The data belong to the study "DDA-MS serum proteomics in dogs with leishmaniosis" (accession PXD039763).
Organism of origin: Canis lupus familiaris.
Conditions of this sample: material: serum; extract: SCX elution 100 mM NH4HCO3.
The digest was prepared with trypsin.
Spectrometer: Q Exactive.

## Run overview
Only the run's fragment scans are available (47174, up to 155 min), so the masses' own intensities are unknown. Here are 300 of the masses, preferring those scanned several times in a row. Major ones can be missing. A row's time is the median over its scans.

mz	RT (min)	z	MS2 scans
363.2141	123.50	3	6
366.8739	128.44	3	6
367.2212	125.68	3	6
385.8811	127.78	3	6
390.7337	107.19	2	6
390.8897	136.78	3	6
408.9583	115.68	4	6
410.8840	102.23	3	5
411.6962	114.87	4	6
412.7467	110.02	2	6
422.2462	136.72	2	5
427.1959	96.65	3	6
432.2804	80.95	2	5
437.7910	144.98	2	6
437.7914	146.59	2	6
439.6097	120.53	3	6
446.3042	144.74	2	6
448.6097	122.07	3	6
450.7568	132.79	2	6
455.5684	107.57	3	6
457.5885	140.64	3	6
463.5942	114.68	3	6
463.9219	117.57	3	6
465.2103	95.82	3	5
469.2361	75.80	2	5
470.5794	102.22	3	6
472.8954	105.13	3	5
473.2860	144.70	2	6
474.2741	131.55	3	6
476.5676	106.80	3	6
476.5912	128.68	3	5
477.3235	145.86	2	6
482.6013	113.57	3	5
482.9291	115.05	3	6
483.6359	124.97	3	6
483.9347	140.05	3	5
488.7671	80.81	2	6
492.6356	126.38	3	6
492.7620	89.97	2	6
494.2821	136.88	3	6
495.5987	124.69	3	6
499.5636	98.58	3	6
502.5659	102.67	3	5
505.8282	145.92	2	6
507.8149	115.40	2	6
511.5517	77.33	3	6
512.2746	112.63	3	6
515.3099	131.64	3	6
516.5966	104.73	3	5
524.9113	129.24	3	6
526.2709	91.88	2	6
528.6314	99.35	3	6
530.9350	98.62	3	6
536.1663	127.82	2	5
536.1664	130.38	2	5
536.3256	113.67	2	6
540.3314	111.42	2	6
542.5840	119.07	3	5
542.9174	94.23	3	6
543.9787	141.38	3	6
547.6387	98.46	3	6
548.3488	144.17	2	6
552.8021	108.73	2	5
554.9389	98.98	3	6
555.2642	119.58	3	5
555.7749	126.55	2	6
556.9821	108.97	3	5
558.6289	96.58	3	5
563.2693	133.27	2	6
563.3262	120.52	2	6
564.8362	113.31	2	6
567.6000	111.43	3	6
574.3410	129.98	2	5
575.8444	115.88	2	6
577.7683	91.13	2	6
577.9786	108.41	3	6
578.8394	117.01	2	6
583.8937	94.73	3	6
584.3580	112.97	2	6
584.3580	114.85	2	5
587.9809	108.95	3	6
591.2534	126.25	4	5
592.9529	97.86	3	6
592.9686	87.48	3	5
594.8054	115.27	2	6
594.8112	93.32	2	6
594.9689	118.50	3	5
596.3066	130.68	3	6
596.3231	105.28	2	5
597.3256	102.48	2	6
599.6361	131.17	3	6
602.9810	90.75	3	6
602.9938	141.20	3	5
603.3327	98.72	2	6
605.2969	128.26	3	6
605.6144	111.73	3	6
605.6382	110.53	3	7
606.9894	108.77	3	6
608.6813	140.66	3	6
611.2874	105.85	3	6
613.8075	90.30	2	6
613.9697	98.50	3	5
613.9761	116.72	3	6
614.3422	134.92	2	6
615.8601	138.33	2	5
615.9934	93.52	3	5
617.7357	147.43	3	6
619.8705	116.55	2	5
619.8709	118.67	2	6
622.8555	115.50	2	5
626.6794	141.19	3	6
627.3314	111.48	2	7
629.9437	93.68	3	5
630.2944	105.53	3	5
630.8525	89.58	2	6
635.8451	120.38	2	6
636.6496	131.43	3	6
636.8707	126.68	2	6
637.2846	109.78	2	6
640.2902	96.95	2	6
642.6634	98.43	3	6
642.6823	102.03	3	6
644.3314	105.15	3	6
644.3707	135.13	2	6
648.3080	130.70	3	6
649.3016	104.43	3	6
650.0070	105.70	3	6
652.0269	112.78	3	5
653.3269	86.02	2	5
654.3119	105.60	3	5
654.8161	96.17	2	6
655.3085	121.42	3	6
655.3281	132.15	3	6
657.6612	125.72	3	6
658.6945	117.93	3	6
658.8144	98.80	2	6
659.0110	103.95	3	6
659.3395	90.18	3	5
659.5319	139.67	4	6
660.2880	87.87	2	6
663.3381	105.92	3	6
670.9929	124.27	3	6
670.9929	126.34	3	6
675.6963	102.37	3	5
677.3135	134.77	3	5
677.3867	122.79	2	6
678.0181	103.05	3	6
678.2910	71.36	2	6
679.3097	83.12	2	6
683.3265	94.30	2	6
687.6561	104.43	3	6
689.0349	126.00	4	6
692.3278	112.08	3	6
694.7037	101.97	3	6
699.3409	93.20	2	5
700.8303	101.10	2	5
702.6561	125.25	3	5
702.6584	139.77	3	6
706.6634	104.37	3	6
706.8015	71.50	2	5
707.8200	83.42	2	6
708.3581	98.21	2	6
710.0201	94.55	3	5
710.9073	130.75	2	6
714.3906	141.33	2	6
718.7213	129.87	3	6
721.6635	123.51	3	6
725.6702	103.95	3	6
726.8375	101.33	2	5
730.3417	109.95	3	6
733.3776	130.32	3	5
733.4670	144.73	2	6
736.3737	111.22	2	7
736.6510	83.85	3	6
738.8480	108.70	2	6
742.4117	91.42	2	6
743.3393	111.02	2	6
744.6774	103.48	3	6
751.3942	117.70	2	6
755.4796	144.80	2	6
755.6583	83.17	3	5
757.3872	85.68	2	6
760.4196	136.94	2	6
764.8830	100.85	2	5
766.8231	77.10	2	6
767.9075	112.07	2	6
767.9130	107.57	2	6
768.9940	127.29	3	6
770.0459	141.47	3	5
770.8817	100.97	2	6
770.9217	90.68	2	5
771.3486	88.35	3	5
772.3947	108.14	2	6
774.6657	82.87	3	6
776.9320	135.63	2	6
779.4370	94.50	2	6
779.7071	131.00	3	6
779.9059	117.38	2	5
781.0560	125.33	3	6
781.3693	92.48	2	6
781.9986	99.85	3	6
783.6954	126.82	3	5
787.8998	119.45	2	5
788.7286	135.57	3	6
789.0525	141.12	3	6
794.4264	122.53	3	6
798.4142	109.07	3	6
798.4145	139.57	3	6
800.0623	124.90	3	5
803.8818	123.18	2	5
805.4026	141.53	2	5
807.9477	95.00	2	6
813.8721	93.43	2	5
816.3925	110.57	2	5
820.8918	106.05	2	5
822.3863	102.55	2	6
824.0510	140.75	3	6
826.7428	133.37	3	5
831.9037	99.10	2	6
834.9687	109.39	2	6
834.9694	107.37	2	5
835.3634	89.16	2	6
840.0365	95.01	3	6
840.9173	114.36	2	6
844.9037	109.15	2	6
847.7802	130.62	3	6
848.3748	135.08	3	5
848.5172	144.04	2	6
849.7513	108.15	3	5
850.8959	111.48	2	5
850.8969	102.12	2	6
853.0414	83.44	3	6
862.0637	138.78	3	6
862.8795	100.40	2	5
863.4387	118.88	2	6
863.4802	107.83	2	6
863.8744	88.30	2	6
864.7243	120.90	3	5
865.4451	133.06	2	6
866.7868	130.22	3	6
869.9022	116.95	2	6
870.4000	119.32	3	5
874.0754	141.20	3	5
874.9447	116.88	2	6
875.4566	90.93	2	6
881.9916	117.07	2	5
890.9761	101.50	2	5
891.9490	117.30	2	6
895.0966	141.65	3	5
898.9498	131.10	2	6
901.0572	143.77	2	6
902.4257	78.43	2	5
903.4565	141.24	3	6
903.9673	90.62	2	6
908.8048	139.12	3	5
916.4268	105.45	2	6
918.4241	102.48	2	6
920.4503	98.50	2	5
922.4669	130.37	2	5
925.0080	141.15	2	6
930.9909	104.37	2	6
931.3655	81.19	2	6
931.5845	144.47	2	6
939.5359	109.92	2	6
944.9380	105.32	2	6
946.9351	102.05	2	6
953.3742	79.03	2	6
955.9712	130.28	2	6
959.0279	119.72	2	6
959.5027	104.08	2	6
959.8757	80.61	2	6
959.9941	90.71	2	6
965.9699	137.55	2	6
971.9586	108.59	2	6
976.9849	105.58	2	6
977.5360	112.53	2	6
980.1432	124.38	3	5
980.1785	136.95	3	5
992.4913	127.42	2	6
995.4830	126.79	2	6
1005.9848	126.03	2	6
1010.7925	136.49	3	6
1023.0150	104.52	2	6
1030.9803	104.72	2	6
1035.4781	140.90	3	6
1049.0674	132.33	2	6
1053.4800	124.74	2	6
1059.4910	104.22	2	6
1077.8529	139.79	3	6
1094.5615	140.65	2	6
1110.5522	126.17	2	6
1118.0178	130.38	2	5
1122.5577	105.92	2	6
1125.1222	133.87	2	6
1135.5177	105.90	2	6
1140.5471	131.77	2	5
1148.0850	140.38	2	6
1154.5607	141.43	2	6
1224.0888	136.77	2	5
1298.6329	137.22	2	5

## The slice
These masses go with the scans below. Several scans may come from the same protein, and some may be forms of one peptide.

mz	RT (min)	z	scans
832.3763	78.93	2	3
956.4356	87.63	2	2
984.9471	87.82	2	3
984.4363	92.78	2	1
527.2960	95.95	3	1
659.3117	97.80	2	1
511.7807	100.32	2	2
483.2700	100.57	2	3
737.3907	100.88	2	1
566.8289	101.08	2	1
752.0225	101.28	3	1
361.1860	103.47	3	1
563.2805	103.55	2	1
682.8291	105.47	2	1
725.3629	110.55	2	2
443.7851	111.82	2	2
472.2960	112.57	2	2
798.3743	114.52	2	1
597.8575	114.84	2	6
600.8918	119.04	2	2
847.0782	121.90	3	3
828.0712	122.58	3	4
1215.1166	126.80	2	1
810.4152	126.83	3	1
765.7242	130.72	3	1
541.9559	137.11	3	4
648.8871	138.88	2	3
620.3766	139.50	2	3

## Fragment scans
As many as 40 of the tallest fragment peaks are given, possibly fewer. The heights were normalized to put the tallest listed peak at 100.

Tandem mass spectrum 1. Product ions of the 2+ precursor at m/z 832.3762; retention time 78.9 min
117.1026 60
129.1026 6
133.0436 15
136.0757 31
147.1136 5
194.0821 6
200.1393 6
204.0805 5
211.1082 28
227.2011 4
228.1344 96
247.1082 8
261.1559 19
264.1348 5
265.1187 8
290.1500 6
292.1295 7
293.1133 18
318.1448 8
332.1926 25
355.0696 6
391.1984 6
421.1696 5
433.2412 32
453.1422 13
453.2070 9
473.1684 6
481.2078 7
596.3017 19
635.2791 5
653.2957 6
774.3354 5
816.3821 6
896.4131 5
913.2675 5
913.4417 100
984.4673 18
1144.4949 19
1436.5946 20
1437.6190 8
Ranking:
1. VQYEC[+57.0215]APGYYTAGGK (prob. 99%)
From: Coagulation factor XIII B chain (F13B, A0A8C0P1H6)
Explained peaks:
913.44: y9
228.13: b2
433.24: y5
136.08: imm(Y)
211.11: b2-NH3
332.19: y4
1436.59: y13
1144.49: y11
596.30: y6
261.16: y3
984.47: y10
293.11: internal YE
133.04: imm(C(cam))
453.14: internal YEC[+57.0215]
247.11: internal YT-H2O
318.14: internal PGY
265.12: internal YT
481.21: internal PGYY
292.13: internal QY
200.14: a2
816.38: y8
653.30: internal PGYYTA
391.20: b3
129.10: y1-H2O
264.13: internal QY-CO
147.11: y1
896.41: y9-NH3
774.34: y14-NH3 2+
421.17: internal QYE

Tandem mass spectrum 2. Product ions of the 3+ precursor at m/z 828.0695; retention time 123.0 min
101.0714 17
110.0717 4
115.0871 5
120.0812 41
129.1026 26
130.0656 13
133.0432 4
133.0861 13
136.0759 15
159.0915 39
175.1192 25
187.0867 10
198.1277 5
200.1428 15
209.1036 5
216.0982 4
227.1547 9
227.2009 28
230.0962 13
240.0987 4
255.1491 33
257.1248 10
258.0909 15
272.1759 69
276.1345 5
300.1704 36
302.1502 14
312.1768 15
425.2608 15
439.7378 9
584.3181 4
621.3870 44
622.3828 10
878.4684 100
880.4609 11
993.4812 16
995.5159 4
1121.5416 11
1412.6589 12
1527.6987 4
Ranking:
1. WLLSQQQADGSFQDPC[+57.0215]PVLHR (prob. 99%)
From: C4a anaphylatoxin (LOC481722, A0A8P0PB17)
Explained peaks:
878.47: y7
272.18: a2
621.39: y5
120.08: imm(F)
159.09: imm(W)
300.17: b2
175.12: y1
101.07: imm(Q)
993.48: y8
425.26: y3
258.09: internal PC[+57.0215]
312.18: y2
230.10: internal PC[+57.0215]-CO
1412.66: y12
1121.54: y9
257.12: internal QQ
439.74: y7 2+
276.13: internal FQ
1527.70: y13
133.04: imm(C(cam))
110.07: imm(H)
216.10: internal SQ

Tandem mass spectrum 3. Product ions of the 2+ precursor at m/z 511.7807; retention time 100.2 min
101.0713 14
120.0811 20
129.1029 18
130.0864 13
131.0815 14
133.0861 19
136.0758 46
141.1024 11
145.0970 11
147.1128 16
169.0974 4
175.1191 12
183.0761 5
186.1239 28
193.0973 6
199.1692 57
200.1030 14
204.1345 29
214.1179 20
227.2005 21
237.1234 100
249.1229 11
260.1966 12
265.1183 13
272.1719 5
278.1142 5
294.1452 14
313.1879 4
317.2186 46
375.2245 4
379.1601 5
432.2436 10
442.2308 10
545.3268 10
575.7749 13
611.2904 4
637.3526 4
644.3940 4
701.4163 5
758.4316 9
Ranking:
1. TYNVLD[+57.0215]LK (prob. 70%)
From: C4a anaphylatoxin (LOC481722, A0A8P0PB17), if the peptide is right
Explained peaks:
237.12: a2
136.08: imm(Y)
129.10: y1-H2O
147.11: y1
265.12: b2
130.09: y1-NH3
260.20: y2
545.33: y4
432.24: y3
758.43: y6
379.16: b3
644.39: y5

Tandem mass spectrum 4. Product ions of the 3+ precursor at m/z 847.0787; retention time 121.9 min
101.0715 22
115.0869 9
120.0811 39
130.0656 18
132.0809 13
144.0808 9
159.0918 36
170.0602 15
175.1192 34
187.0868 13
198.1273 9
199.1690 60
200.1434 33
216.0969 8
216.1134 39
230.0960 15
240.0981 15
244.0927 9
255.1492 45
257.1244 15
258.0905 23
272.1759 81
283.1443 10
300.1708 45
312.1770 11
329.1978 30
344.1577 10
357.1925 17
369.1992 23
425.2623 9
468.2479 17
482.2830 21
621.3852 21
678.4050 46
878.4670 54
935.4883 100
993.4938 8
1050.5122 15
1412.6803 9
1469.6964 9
Ranking:
1. WLLSQQQADGSFQDPC[+57.0215]PVLH[+57.0215]R (prob. 40%)
From: C4a anaphylatoxin (LOC481722, A0A8P0PB17), if the peptide is right
Explained peaks:
935.49: y7
272.18: a2
678.41: y5
300.17: b2
120.08: imm(F)
159.09: imm(W)
175.12: y1
369.20: y2
258.09: internal PC[+57.0215]
101.07: imm(Q)
482.28: y3
468.25: y7 2+
257.12: internal QQ
230.10: internal PC[+57.0215]-CO
1050.51: y8
344.16: internal SQQ
1412.68: y11
244.09: internal QD
1469.70: y12
216.10: internal SQ

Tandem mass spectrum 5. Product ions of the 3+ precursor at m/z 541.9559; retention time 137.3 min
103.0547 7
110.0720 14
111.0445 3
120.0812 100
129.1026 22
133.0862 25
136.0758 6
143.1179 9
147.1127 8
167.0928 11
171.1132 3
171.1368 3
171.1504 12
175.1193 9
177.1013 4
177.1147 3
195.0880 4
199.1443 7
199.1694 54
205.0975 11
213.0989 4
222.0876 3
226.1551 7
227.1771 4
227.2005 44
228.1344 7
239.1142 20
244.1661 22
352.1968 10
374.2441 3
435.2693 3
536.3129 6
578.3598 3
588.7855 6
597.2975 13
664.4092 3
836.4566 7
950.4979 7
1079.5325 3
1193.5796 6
Ranking:
1. FGLLNENGDKTFLR (prob. 99%)
From: C4a anaphylatoxin (LOC481722, A0A8P0PB17)
Explained peaks:
120.08: imm(F)
597.30: y10 2+
205.10: b2
175.12: y1
950.50: y8
836.46: y7
588.79: y10-NH3 2+
1193.58: y10
536.31: y4
177.10: a2
435.27: y3
1079.53: y9
664.41: y5

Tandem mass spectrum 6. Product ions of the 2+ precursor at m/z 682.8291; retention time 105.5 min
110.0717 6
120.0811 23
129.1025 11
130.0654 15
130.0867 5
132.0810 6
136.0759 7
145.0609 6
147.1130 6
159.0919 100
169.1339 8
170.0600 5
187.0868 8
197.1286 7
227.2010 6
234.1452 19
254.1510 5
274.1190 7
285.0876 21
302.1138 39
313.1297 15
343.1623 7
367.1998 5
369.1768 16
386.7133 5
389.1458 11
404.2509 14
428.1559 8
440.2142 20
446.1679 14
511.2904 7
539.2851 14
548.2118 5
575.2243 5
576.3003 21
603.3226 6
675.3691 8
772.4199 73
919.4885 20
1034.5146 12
Ranking:
1. GSWDFPVGDAVSK (prob. 99%)
From: C4a anaphylatoxin (LOC481722, A0A8P0PB17)
Explained peaks:
159.09: imm(W)
772.42: y8
302.11: internal WD
120.08: imm(F)
576.30: y6
919.49: y9
440.21: internal PVGDA
234.15: y2
369.18: internal PVGD
313.13: b3-H2O
446.17: b4
539.29: internal PVGDAV
404.25: y4
1034.51: y10
389.15: internal SWD
129.10: y1-H2O
428.16: b4-H2O
675.37: y7
169.13: internal PV-CO
197.13: internal PV
343.16: internal VGDA
274.12: internal SW
145.06: b2
147.11: y1
386.71: y8 2+
575.22: b5-H2O
254.15: internal PVG
130.09: y1-NH3

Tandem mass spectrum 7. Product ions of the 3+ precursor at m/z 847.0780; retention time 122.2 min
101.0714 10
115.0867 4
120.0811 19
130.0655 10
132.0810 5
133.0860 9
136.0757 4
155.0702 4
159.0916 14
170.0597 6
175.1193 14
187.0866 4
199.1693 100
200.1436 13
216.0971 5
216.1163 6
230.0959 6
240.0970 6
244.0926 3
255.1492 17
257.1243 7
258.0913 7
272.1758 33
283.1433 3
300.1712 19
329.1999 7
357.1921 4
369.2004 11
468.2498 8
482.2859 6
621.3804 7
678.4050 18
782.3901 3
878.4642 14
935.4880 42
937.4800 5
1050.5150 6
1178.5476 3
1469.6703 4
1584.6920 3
Ranking:
1. WLLSQQQADGSFQDPC[+57.0215]PVLH[+57.0215]R (prob. 40%)
From: C4a anaphylatoxin (LOC481722, A0A8P0PB17), if the peptide is right
Explained peaks:
935.49: y7
272.18: a2
300.17: b2
120.08: imm(F)
678.41: y5
159.09: imm(W)
175.12: y1
369.20: y2
101.07: imm(Q)
468.25: y7 2+
257.12: internal QQ
258.09: internal PC[+57.0215]
482.29: y3
230.10: internal PC[+57.0215]-CO
1050.52: y8
216.10: internal SQ
244.09: internal QD

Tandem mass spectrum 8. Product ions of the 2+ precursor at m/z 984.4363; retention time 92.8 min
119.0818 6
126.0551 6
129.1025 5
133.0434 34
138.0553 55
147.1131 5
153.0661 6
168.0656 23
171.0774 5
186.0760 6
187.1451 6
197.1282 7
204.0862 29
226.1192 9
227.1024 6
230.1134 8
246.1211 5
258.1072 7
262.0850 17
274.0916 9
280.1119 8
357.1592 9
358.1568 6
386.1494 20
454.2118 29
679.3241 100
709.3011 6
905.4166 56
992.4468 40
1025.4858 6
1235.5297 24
Ranking:
1. ITC[+57.0215]TQEGWSPEPQC[+57.0215]FK (prob. 90%)
From: Coagulation factor XIII B chain (F13B, A0A8C0P1H6)
Explained peaks:
679.32: y5
905.42: y7
992.45: y8
133.04: imm(C(cam))
454.21: y3
1235.53: y10
386.15: internal PQC[+57.0215]
262.09: internal TC[+57.0215]
357.16: b3-H2O
226.12: internal PQ
230.11: internal TQ
197.13: b2-H2O
258.11: internal QE
227.10: internal PE
187.15: a2
147.11: y1
129.10: y1-H2O

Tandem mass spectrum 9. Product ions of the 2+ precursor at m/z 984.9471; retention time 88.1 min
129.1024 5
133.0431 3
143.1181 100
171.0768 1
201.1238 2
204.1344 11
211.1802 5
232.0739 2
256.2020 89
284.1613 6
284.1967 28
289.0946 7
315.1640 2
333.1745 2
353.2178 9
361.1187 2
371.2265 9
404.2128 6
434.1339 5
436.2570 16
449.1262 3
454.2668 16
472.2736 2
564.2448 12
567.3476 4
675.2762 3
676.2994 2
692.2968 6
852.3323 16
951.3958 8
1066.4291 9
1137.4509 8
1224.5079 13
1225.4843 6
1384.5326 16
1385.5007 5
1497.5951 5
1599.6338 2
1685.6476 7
Ranking:
1. [+57.0215]-LLSTLC[+57.0215]SADVC[+57.0215]QC[+57.0215]AEGK (prob. 70%)
From: C4a anaphylatoxin (LOC481722, A0A8P0PB17), if the peptide is right
Explained peaks:
143.12: a1
256.20: a2
284.20: b2
454.27: b4-H2O
852.33: y7
1384.53: y12
1224.51: y11
564.24: y5
204.13: y2
1066.43: y9
353.22: b3-H2O
371.23: b3
951.40: y8
1137.45: y10
289.09: internal C[+57.0215]Q
404.21: y4
692.30: y6
129.10: y1-H2O
434.13: internal C[+57.0215]SAD
1497.60: y13
567.35: b5-H2O
133.04: imm(C(cam))
675.28: y6-NH3
449.13: internal C[+57.0215]QC[+57.0215]
472.27: b4
315.16: y3-H2O
333.17: y3
201.12: internal LS
361.12: internal C[+57.0215]AE
232.07: internal C[+57.0215]A

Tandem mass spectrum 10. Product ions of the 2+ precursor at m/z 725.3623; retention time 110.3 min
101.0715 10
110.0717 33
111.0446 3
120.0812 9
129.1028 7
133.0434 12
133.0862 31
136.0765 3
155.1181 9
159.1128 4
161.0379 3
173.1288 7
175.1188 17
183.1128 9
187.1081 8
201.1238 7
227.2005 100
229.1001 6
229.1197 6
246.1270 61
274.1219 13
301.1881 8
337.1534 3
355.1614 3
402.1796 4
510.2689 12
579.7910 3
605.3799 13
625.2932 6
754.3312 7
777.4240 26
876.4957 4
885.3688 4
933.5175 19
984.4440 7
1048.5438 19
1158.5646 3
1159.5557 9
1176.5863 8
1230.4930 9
Ranking:
1. C[+57.0215]LQDGVGDVAFLR (prob. 99%)
From: Transferrin-like domain-containing protein (LOC477072, A0A8I3QAD7)
Explained peaks:
246.13: a2
777.42: y7
1048.54: y10
933.52: y9
175.12: y1
605.38: y5
274.12: b2
133.04: a1
101.07: imm(Q)
120.08: imm(F)
1176.59: y11
876.50: y8
402.18: b3
579.79: y11-H2O 2+

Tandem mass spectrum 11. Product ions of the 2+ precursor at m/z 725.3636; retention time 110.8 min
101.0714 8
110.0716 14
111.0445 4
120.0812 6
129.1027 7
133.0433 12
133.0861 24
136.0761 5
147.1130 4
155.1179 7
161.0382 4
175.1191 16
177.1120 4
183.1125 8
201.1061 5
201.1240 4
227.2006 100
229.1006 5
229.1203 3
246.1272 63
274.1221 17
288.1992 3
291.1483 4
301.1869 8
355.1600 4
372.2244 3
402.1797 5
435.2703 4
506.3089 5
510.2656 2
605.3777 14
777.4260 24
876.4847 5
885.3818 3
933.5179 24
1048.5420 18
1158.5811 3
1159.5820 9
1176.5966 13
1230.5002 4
Same precursor as scan 10. Shared peaks include scan 10's b3, y1, y5, y7, y8, y9, y10 and y11.
Ranking:
1. C[+57.0215]LQDGVGDVAFLR (prob. 99%)
From: Transferrin-like domain-containing protein (LOC477072, A0A8I3QAD7)
Explained peaks:
246.13: a2
933.52: y9
777.43: y7
1048.54: y10
274.12: b2
175.12: y1
605.38: y5
1176.60: y11
133.04: a1
1159.58: y11-NH3
101.07: imm(Q)
120.08: imm(F)
876.48: y8
506.31: y4
402.18: b3
435.27: y3
1158.58: y11-H2O
288.20: y2

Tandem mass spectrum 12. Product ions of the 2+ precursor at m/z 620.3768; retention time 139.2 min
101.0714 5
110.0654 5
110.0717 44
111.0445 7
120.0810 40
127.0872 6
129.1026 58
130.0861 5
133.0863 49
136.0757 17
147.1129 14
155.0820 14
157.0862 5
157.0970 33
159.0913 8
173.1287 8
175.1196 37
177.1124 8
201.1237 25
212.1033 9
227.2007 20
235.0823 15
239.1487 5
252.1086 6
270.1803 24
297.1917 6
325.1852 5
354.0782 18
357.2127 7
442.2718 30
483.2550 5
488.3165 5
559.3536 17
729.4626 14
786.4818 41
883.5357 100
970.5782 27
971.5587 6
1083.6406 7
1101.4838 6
Ranking:
1. GVLSPGGLASLLR (prob. 99%)
From: C4a anaphylatoxin (LOC481722, A0A8P0PB17)
Explained peaks:
883.54: y9
129.10: a2
786.48: y8
175.12: y1
157.10: b2
442.27: y9 2+
970.58: y10
201.12: internal LS
270.18: b3
559.35: y5
729.46: y7
155.08: internal PG
212.10: internal PGG
173.13: internal LS-CO
1083.64: y11
357.21: b4
127.09: internal PG-CO
483.26: internal PGGLAS
488.32: y4
325.19: internal PGGL

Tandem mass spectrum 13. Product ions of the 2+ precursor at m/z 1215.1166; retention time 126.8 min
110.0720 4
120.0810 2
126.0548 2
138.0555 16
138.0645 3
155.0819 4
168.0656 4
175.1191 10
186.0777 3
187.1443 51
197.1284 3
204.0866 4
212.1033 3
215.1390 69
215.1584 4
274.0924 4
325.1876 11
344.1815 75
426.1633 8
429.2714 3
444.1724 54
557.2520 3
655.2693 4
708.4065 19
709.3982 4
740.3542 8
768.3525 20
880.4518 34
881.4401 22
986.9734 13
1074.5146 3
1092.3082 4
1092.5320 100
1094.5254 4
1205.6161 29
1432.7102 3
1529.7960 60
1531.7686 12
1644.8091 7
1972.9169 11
Ranking:
1. TLEIPGSSDPNIIPDGDFSSLVR (prob. 90%)
From: C4a anaphylatoxin (LOC481722, A0A8P0PB17)
Explained peaks:
1092.53: y10
344.18: b3
215.14: b2
1529.80: y14
444.17: internal PGSSD
187.14: a2
880.45: y8
1205.62: y11
708.41: y6
1531.77: b15-H2O
325.19: internal PNI
175.12: y1
1644.81: y15
155.08: internal PG
1074.51: y10-H2O
212.10: internal PN
197.13: b2-H2O
120.08: imm(F)

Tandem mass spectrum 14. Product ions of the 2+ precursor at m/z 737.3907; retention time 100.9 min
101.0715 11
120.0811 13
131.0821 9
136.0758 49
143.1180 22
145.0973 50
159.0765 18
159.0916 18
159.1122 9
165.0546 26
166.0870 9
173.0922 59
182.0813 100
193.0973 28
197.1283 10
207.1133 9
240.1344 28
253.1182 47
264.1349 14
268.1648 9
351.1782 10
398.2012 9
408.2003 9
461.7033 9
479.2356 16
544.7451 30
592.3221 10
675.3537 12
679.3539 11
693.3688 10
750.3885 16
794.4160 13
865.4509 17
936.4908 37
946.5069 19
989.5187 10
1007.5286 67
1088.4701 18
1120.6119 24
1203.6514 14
Ranking:
1. ASVGTLGAHAAAITAY (prob. 99%)
From: C4a anaphylatoxin (LOC481722, A0A8P0PB17)
Explained peaks:
182.08: y1
1007.53: b12
173.09: internal TA
145.10: internal TA-CO
136.08: imm(Y)
253.12: y2
936.49: b11
240.13: b3-H2O
1120.61: b13
159.08: b2
865.45: b10
1203.65: b14-H2O
794.42: b9
989.52: b12-H2O
351.18: internal AHAA
398.20: b5-H2O
131.08: a2

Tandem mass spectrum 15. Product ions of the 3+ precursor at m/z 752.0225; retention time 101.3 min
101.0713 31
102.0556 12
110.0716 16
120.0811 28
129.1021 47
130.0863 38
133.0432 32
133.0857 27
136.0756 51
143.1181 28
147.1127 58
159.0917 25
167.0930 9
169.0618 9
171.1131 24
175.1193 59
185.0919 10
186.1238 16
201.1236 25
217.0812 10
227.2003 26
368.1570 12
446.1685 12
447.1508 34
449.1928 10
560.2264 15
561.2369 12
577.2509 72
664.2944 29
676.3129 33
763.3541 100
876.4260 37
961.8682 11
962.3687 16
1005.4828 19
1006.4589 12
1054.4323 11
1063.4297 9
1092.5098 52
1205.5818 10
Ranking:
1. QGYDLSPSNSLSELSVQC[+57.0215]NR (prob. 99%)
From: Coagulation factor XIII B chain (F13B, A0A8C0P1H6)
Explained peaks:
763.35: y6
577.25: b5
175.12: y1
1092.51: y9
136.08: imm(Y)
876.43: y7
447.15: b4-NH3
676.31: y5
133.04: imm(C(cam))
101.07: a1
664.29: b6
201.12: internal LS
1005.48: y8
560.23: b5-NH3
102.06: imm(E)
446.17: b4-H2O
1205.58: y10
185.09: internal SP
217.08: internal SE
449.19: y3
169.06: b2-NH3

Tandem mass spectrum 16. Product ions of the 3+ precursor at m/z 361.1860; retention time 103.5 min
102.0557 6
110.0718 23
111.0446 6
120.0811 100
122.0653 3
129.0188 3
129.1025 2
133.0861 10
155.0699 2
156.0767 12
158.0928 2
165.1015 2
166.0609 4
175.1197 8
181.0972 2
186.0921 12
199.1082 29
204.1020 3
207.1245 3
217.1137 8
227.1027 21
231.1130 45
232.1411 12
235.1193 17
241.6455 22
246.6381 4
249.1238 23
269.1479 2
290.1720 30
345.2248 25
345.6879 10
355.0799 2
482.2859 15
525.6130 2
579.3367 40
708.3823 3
Ranking:
1. EFPEPHLGR (prob. 99%)
From: Apolipoprotein M (APOM, A0A8C0MAQ8)
Explained peaks:
120.08: imm(F)
579.34: y5
290.17: y5 2+
199.11: internal PE-CO
345.22: y3
249.12: a2
110.07: imm(H)
241.65: y4 2+
227.10: internal PE
235.12: internal PH
482.29: y4
232.14: y2
345.69: y6-H2O 2+
175.12: y1
102.06: a1
708.38: y6
207.12: internal PH-CO
158.09: y1-NH3
269.15: y7 3+

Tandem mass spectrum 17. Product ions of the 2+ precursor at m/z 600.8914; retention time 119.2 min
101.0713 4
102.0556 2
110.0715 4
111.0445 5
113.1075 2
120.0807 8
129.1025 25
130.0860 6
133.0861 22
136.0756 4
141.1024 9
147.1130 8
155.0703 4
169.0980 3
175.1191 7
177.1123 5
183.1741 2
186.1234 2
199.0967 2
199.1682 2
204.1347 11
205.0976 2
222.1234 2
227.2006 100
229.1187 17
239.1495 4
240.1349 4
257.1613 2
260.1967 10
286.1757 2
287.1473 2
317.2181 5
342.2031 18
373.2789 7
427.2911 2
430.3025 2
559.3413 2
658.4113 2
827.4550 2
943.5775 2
Ranking: no peptide assigned

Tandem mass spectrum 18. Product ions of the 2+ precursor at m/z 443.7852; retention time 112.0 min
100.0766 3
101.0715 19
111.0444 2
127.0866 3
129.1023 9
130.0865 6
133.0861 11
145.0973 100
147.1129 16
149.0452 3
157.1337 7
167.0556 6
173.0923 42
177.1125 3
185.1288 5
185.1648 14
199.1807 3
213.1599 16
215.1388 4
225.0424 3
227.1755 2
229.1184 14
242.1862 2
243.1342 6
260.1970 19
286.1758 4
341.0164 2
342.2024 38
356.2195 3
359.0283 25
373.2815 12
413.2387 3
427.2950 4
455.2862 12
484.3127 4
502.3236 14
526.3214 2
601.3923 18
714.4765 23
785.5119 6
Ranking:
1. ATILDIIK (prob. 95%)
From: Testis-specific serine/threonine-protein kinase 4 (TSSK4, A0A8C0PZD1)
Explained peaks:
145.10: a2
173.09: b2
342.20: internal ILD
714.48: y6
260.20: y2
601.39: y5
147.11: y1
229.12: internal LD
373.28: y3
455.29: internal ILDI
129.10: y1-H2O
130.09: y1-NH3
286.18: b3
215.14: internal TI
199.18: internal IL-CO
242.19: y2-H2O
227.18: internal IL

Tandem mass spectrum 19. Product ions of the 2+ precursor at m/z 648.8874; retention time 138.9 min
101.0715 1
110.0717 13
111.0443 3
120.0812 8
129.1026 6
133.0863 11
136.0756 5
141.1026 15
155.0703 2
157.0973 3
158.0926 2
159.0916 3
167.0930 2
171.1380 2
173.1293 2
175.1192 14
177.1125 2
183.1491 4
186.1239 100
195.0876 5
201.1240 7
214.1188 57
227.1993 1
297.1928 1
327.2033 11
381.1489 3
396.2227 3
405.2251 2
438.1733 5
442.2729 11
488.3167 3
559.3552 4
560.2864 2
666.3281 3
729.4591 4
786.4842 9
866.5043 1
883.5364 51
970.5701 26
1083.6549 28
Relative to scan 12, the neutral mass is about 57.02 Da heavier. Shared peaks include that scan's y4, y5, y7, y8, y9, y9 2+, y10 and y11. Shifted by that mass: scan 12's b2 to 214.12, b3 to 327.20.
Ranking:
1. [+57.0215]-GVLSPGGLASLLR (prob. 70%)
From: C4a anaphylatoxin (LOC481722, A0A8P0PB17), if the peptide is right
Explained peaks:
186.12: a2
214.12: b2
883.54: y9
1083.65: y11
970.57: y10
175.12: y1
327.20: b3
442.27: y9 2+
786.48: y8
201.12: internal LS
559.36: y5
729.46: y7
488.32: y4
396.22: b4-H2O
173.13: internal LS-CO
158.09: y1-NH3
866.50: y9-NH3

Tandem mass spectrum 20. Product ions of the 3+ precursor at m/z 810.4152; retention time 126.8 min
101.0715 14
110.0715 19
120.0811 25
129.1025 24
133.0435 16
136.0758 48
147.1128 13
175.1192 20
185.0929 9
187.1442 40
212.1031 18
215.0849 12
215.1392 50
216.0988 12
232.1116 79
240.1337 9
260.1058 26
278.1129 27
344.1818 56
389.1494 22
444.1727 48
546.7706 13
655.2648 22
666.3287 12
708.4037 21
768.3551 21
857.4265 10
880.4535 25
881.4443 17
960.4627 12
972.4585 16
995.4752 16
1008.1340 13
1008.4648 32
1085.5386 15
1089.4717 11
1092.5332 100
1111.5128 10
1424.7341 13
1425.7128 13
Same neutral mass as scan 13, at another charge and at about the same time. The peaks in common include that scan's b2, b3, y1, y6, y8 and y10.
Ranking:
1. TLEIPGSSDPNIIPDGDFSSLVR (prob. 90%)
From: C4a anaphylatoxin (LOC481722, A0A8P0PB17)
Explained peaks:
1092.53: y10
344.18: b3
215.14: b2
444.17: internal PGSSD
187.14: a2
120.08: imm(F)
880.45: y8
708.40: y6
175.12: y1
995.48: y9
546.77: y10 2+
857.43: y16-H2O 2+

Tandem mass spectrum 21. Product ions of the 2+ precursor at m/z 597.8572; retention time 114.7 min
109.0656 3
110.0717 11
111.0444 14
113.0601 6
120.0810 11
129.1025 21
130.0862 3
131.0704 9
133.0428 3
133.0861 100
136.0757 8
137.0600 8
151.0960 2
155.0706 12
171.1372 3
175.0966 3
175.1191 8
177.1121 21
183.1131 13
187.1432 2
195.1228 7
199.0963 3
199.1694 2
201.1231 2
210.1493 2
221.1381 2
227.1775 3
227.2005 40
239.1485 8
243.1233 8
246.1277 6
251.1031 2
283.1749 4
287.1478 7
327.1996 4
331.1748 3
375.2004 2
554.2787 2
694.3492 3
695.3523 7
Ranking: none found

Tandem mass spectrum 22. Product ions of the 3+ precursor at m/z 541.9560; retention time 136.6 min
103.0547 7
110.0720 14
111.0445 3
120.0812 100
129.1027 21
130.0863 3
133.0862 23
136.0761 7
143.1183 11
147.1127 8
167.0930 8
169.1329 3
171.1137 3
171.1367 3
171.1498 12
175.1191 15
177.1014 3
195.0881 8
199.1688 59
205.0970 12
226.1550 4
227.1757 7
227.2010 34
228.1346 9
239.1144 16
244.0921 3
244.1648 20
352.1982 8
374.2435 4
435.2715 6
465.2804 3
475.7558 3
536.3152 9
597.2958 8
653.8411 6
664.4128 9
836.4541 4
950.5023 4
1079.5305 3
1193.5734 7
The same precursor as scan 5. Recurring here: that scan's y3, y4, y5, y7, y8, y9, y10 and y10 2+.
Ranking:
1. FGLLNENGDKTFLR (prob. 99%)
From: C4a anaphylatoxin (LOC481722, A0A8P0PB17)
Explained peaks:
120.08: imm(F)
175.12: y1
205.10: b2
664.41: y5
536.32: y4
597.30: y10 2+
1193.57: y10
435.27: y3
653.84: y11 2+
836.45: y7
950.50: y8
1079.53: y9
475.76: y8 2+
177.10: a2

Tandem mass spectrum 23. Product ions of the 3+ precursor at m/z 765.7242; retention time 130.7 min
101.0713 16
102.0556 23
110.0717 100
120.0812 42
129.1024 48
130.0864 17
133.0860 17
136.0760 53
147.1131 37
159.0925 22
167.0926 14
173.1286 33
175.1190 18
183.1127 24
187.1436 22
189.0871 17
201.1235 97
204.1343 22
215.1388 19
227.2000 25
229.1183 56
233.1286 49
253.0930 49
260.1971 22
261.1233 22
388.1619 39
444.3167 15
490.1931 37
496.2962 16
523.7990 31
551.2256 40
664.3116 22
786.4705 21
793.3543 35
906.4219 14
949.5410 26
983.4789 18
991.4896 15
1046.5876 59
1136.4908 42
Ranking: unknown

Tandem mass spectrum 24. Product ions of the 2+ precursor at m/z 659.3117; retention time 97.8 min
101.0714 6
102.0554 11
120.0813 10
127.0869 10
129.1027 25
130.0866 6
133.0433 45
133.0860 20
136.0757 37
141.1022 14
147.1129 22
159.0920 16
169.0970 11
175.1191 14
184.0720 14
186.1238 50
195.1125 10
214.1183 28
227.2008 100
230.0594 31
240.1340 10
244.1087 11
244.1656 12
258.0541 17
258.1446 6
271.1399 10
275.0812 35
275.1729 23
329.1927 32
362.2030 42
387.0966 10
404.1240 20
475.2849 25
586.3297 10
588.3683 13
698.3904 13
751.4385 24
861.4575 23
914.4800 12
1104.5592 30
Ranking:
1. C[+57.0215]NEYYLLSGAK (prob. 99%)
From: Coagulation factor XIII B chain (F13B, A0A8C0P1H6)
Explained peaks:
133.04: a1
362.20: y4
136.08: imm(Y)
275.08: b2
129.10: y1-H2O
475.28: y5
751.44: y7
275.17: y3
147.11: y1
404.12: b3
258.05: b2-NH3
588.37: y6
914.48: y8
102.06: imm(E)
387.10: b3-NH3
258.14: y3-NH3
130.09: y1-NH3

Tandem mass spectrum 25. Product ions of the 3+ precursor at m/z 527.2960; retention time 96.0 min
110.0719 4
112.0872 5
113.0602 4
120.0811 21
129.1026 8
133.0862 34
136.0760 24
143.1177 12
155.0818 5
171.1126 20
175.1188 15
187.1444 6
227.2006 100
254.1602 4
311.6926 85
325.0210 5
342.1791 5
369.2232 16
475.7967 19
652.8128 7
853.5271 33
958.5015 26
Ranking:
1. FLSIERPDPRPPR (prob. 80%)
From: C4a anaphylatoxin (LOC481722, A0A8P0PB17), if the peptide is right
Explained peaks:
311.69: y5 2+
958.50: b8
120.08: imm(F)
369.22: y3
175.12: y1
112.09: imm(R-NH3)
254.16: y2-H2O

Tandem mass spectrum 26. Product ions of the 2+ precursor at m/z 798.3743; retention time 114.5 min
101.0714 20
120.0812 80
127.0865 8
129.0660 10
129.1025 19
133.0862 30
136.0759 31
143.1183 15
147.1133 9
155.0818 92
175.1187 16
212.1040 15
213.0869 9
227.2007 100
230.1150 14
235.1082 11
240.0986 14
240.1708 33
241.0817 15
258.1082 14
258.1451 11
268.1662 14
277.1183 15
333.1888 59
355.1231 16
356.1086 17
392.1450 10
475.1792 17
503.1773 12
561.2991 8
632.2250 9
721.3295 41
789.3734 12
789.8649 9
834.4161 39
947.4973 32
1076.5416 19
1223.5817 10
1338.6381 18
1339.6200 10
Ranking:
1. QEDFELLC[+57.0215]LDGTR (prob. 99%)
From: a variant or close relative of Transferrin-like domain-containing protein (LOC477072, A0A8I3QAD7)
Explained peaks:
120.08: imm(F)
333.19: y3
721.33: y6
834.42: y7
947.50: y8
101.07: a1
1076.54: y9
1338.64: y11
356.11: b3-NH3
175.12: y1
355.12: b3-H2O
277.12: internal FE
241.08: b2-NH3
240.10: b2-H2O
230.12: a2
258.11: b2
789.37: precursor-H2O 2+
503.18: b4-NH3
392.15: internal EDF
789.86: precursor-NH3 2+
632.23: b5-NH3
561.30: y5

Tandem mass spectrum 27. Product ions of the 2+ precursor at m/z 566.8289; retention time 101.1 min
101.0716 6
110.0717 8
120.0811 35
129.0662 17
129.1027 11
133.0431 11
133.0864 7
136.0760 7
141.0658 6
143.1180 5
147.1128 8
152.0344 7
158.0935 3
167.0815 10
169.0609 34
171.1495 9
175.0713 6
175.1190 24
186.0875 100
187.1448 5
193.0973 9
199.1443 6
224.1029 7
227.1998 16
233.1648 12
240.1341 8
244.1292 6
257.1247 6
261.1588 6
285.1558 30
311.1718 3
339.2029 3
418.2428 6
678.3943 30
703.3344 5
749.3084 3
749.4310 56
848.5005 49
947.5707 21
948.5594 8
Ranking:
1. GQVVAGSVFLR (prob. 99%)
From: C4a anaphylatoxin (LOC481722, A0A8P0PB17)
Explained peaks:
186.09: b2
749.43: y7
848.50: y8
120.08: imm(F)
169.06: b2-NH3
285.16: b3
678.39: y6
175.12: y1
947.57: y9
129.07: internal AG
233.16: internal FL-CO
171.15: internal VV-CO
101.07: imm(Q)
261.16: internal FL
418.24: y3-NH3
199.14: internal VV
244.13: internal GSV
158.09: a2

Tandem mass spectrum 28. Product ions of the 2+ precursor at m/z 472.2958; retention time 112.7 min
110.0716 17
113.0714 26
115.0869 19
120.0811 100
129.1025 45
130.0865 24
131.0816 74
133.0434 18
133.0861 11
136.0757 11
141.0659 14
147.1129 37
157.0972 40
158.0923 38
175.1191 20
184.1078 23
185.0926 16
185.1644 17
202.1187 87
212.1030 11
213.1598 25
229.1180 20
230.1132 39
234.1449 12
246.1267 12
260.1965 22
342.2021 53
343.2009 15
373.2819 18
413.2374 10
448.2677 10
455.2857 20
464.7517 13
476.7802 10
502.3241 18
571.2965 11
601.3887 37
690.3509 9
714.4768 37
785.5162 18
Against scan 18, the neutral mass is about 57.02 Da heavier. The peaks in common include scan 18's y1, y2, y3, y5 and y6. Shifted by that mass: scan 18's b2 to 230.11, b3 to 343.20.
Ranking:
1. [+57.0215]-ATILDIIK (prob. 70%)
From: Testis-specific serine/threonine-protein kinase 4 (TSSK4, A0A8C0PZD1), if the peptide is right
Explained peaks:
202.12: a2
342.20: internal ILD
129.10: y1-H2O
230.11: b2
601.39: y5
147.11: y1
714.48: y6
130.09: y1-NH3
260.20: y2
455.29: internal ILDI
373.28: y3
343.20: b3
212.10: b2-H2O

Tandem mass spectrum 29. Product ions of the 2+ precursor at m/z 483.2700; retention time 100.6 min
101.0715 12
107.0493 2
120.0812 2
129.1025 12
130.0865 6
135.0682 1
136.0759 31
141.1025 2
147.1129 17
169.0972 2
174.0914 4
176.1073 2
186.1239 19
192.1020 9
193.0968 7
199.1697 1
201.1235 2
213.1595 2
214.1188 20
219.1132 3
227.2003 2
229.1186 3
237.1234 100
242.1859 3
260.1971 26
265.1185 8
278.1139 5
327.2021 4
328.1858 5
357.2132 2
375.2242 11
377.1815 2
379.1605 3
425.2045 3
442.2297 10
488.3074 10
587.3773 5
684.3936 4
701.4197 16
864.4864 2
Ranking:
1. TYNVLDLK (prob. 99%)
From: C4a anaphylatoxin (LOC481722, A0A8P0PB17)
Explained peaks:
237.12: a2
136.08: imm(Y)
260.20: y2
214.12: internal NV
186.12: internal NV-CO
147.11: y1
701.42: y6
129.10: y1-H2O
375.22: y3
442.23: internal NVLD
488.31: y4
265.12: b2
130.09: y1-NH3
587.38: y5
278.11: internal YN
328.19: internal VLD
684.39: y6-NH3
327.20: internal NVL
229.12: internal LD
379.16: b3
242.19: y2-H2O
201.12: internal LD-CO
357.21: y3-H2O
864.49: y7
377.18: internal YNV
213.16: internal VL

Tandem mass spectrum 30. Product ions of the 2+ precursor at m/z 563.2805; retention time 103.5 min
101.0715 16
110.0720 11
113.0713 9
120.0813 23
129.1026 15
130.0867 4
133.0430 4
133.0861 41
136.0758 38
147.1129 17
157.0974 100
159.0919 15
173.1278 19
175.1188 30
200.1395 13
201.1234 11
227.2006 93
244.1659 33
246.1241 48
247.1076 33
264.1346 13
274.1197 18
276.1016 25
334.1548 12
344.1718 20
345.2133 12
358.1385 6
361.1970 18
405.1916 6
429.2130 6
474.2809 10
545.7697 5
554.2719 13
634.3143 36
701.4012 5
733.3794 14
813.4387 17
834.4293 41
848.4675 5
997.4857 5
Ranking:
1. QYTVC[+57.0215]IWR (prob. 99%)
From: C4a anaphylatoxin (LOC481722, A0A8P0PB17)
Explained peaks:
834.43: y6
136.08: imm(Y)
634.31: y4
175.12: y1
344.17: y2-NH3
361.20: y2
274.12: b2-H2O
101.07: a1
159.09: imm(W)
733.38: y5
264.13: a2
554.27: precursor-H2O 2+
474.28: y3
997.49: y7
133.04: imm(C(cam))

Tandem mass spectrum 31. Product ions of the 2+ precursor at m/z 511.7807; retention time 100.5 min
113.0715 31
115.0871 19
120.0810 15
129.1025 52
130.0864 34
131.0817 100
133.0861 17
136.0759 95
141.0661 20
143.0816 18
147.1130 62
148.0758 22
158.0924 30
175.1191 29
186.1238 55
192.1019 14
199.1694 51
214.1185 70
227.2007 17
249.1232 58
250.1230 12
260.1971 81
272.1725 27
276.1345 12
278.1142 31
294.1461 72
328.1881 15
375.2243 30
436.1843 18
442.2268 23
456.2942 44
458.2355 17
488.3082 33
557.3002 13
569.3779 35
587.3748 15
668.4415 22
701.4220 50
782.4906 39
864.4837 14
Relative to scan 29, the neutral mass is about 57.02 Da heavier. The peaks in common include scan 29's y1, y2, y3, y4, y5, y6 and y7. Moved by the same mass: scan 29's b3 to 436.18.
Ranking:
1. [+57.0215]-TYNVLDLK (prob. 85%)
From: C4a anaphylatoxin (LOC481722, A0A8P0PB17)
Explained peaks:
131.08: a1
136.08: imm(Y)
260.20: y2
294.15: a2
214.12: internal NV
147.11: y1
186.12: internal NV-CO
129.10: y1-H2O
701.42: y6
130.09: y1-NH3
488.31: y4
278.11: internal YN
375.22: y3
442.23: internal NVLD
436.18: b3
587.37: y5
328.19: internal VLD
864.48: y7

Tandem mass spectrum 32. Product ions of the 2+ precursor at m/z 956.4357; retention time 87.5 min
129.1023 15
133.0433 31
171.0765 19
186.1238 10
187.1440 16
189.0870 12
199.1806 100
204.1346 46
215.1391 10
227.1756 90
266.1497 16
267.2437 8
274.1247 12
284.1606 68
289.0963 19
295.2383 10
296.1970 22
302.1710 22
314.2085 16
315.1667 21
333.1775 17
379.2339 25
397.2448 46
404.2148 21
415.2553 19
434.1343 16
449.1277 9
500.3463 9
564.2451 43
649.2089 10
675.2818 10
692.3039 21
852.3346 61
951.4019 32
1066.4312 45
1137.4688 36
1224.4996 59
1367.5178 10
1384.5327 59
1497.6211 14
Ranking:
1. LLSTLC[+57.0215]SADVC[+57.0215]QC[+57.0215]AEGK (prob. 99%)
From: C4a anaphylatoxin (LOC481722, A0A8P0PB17)
Explained peaks:
199.18: a2
227.18: b2
284.16: internal LST-H2O
852.33: y7
1224.50: y11
1384.53: y12
204.13: y2
397.24: b4-H2O
1066.43: y9
564.25: y5
1137.47: y10
951.40: y8
133.04: imm(C(cam))
296.20: b3-H2O
302.17: internal LST
404.21: y4
692.30: y6
315.17: y3-H2O
171.08: internal ST-H2O
415.26: b4
289.10: internal C[+57.0215]Q
333.18: y3
434.13: internal C[+57.0215]SAD
314.21: b3
187.14: internal TL-CO
129.10: y1-H2O
1497.62: y13
189.09: internal ST
274.12: internal LC[+57.0215]
675.28: y6-NH3
215.14: internal TL
186.12: y2-H2O
449.13: internal C[+57.0215]QC[+57.0215]

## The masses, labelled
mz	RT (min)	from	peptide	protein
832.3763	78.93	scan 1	VQYEC[+57.0215]APGYYTAGGK	F13B
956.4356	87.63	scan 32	LLSTLC[+57.0215]SADVC[+57.0215]QC[+57.0215]AEGK	C4a anaphylatoxin (A0A8P0PB17)
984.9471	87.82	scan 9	[+57.0215]-LLSTLC[+57.0215]SADVC[+57.0215]QC[+57.0215]AEGK (uncertain)	C4a anaphylatoxin (A0A8P0PB17), if the peptide is right
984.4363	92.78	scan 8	ITC[+57.0215]TQEGWSPEPQC[+57.0215]FK	F13B
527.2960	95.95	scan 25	FLSIERPDPRPPR (uncertain)	C4a anaphylatoxin (A0A8P0PB17), if the peptide is right
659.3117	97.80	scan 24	C[+57.0215]NEYYLLSGAK	F13B
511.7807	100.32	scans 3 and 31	[+57.0215]-TYNVLDLK	C4a anaphylatoxin (A0A8P0PB17)
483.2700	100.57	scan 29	TYNVLDLK	C4a anaphylatoxin (A0A8P0PB17)
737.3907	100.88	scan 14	ASVGTLGAHAAAITAY	C4a anaphylatoxin (A0A8P0PB17)
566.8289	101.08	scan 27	GQVVAGSVFLR	C4a anaphylatoxin (A0A8P0PB17)
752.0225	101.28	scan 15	QGYDLSPSNSLSELSVQC[+57.0215]NR	F13B
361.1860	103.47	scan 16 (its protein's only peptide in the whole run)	EFPEPHLGR	APOM (rests on one peptide)
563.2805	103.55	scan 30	QYTVC[+57.0215]IWR	C4a anaphylatoxin (A0A8P0PB17)
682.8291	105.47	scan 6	GSWDFPVGDAVSK	C4a anaphylatoxin (A0A8P0PB17)
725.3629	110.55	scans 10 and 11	C[+57.0215]LQDGVGDVAFLR	Transferrin-like domain-containing protein (A0A8I3QAD7)
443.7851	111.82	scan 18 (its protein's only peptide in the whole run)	ATILDIIK	TSSK4 (rests on one peptide)
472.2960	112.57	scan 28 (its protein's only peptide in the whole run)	[+57.0215]-ATILDIIK (uncertain)	TSSK4, if the peptide is right (rests on one peptide)
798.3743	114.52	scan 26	QEDFELLC[+57.0215]LDGTR	a variant or close relative of Transferrin-like domain-containing protein (A0A8I3QAD7)
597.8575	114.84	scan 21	unknown	-
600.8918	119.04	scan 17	unknown	-
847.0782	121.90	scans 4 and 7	WLLSQQQADGSFQDPC[+57.0215]PVLH[+57.0215]R (only a guess)	C4a anaphylatoxin (A0A8P0PB17), if the peptide is right
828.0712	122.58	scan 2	WLLSQQQADGSFQDPC[+57.0215]PVLHR	C4a anaphylatoxin (A0A8P0PB17)
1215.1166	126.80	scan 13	TLEIPGSSDPNIIPDGDFSSLVR	C4a anaphylatoxin (A0A8P0PB17)
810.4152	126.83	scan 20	TLEIPGSSDPNIIPDGDFSSLVR	C4a anaphylatoxin (A0A8P0PB17)
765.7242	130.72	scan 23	unknown	-
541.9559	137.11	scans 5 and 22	FGLLNENGDKTFLR	C4a anaphylatoxin (A0A8P0PB17)
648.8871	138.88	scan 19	[+57.0215]-GVLSPGGLASLLR (uncertain)	C4a anaphylatoxin (A0A8P0PB17), if the peptide is right
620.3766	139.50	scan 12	GVLSPGGLASLLR	C4a anaphylatoxin (A0A8P0PB17)

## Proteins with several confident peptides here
- Scans 1, 8, 15 and 24: 4 peptides of Coagulation factor XIII B chain (F13B, A0A8C0P1H6). These scans cover residues 26-41, 128-142, 376-386 and 439-458 of its 681 residues.
- Scans 2, 5, 6, 12, 13, 14, 20, 22, 27, 29, 30, 31 and 32: 10 peptides of C4a anaphylatoxin (LOC481722, A0A8P0PB17). These scans cover residues 202-212, 436-449, 1071-1083, 1111-1133, 1147-1159, 1260-1280, 1337-1352, 1537-1544, 1621-1628 and 1732-1748 of its 1898 residues. Scans 3, 4, 7, 9, 19 and 25 may belong here too.
- Scans 10, 11 and 26: 2 peptides of Transferrin-like domain-containing protein (LOC477072, A0A8I3QAD7) or of its close relatives.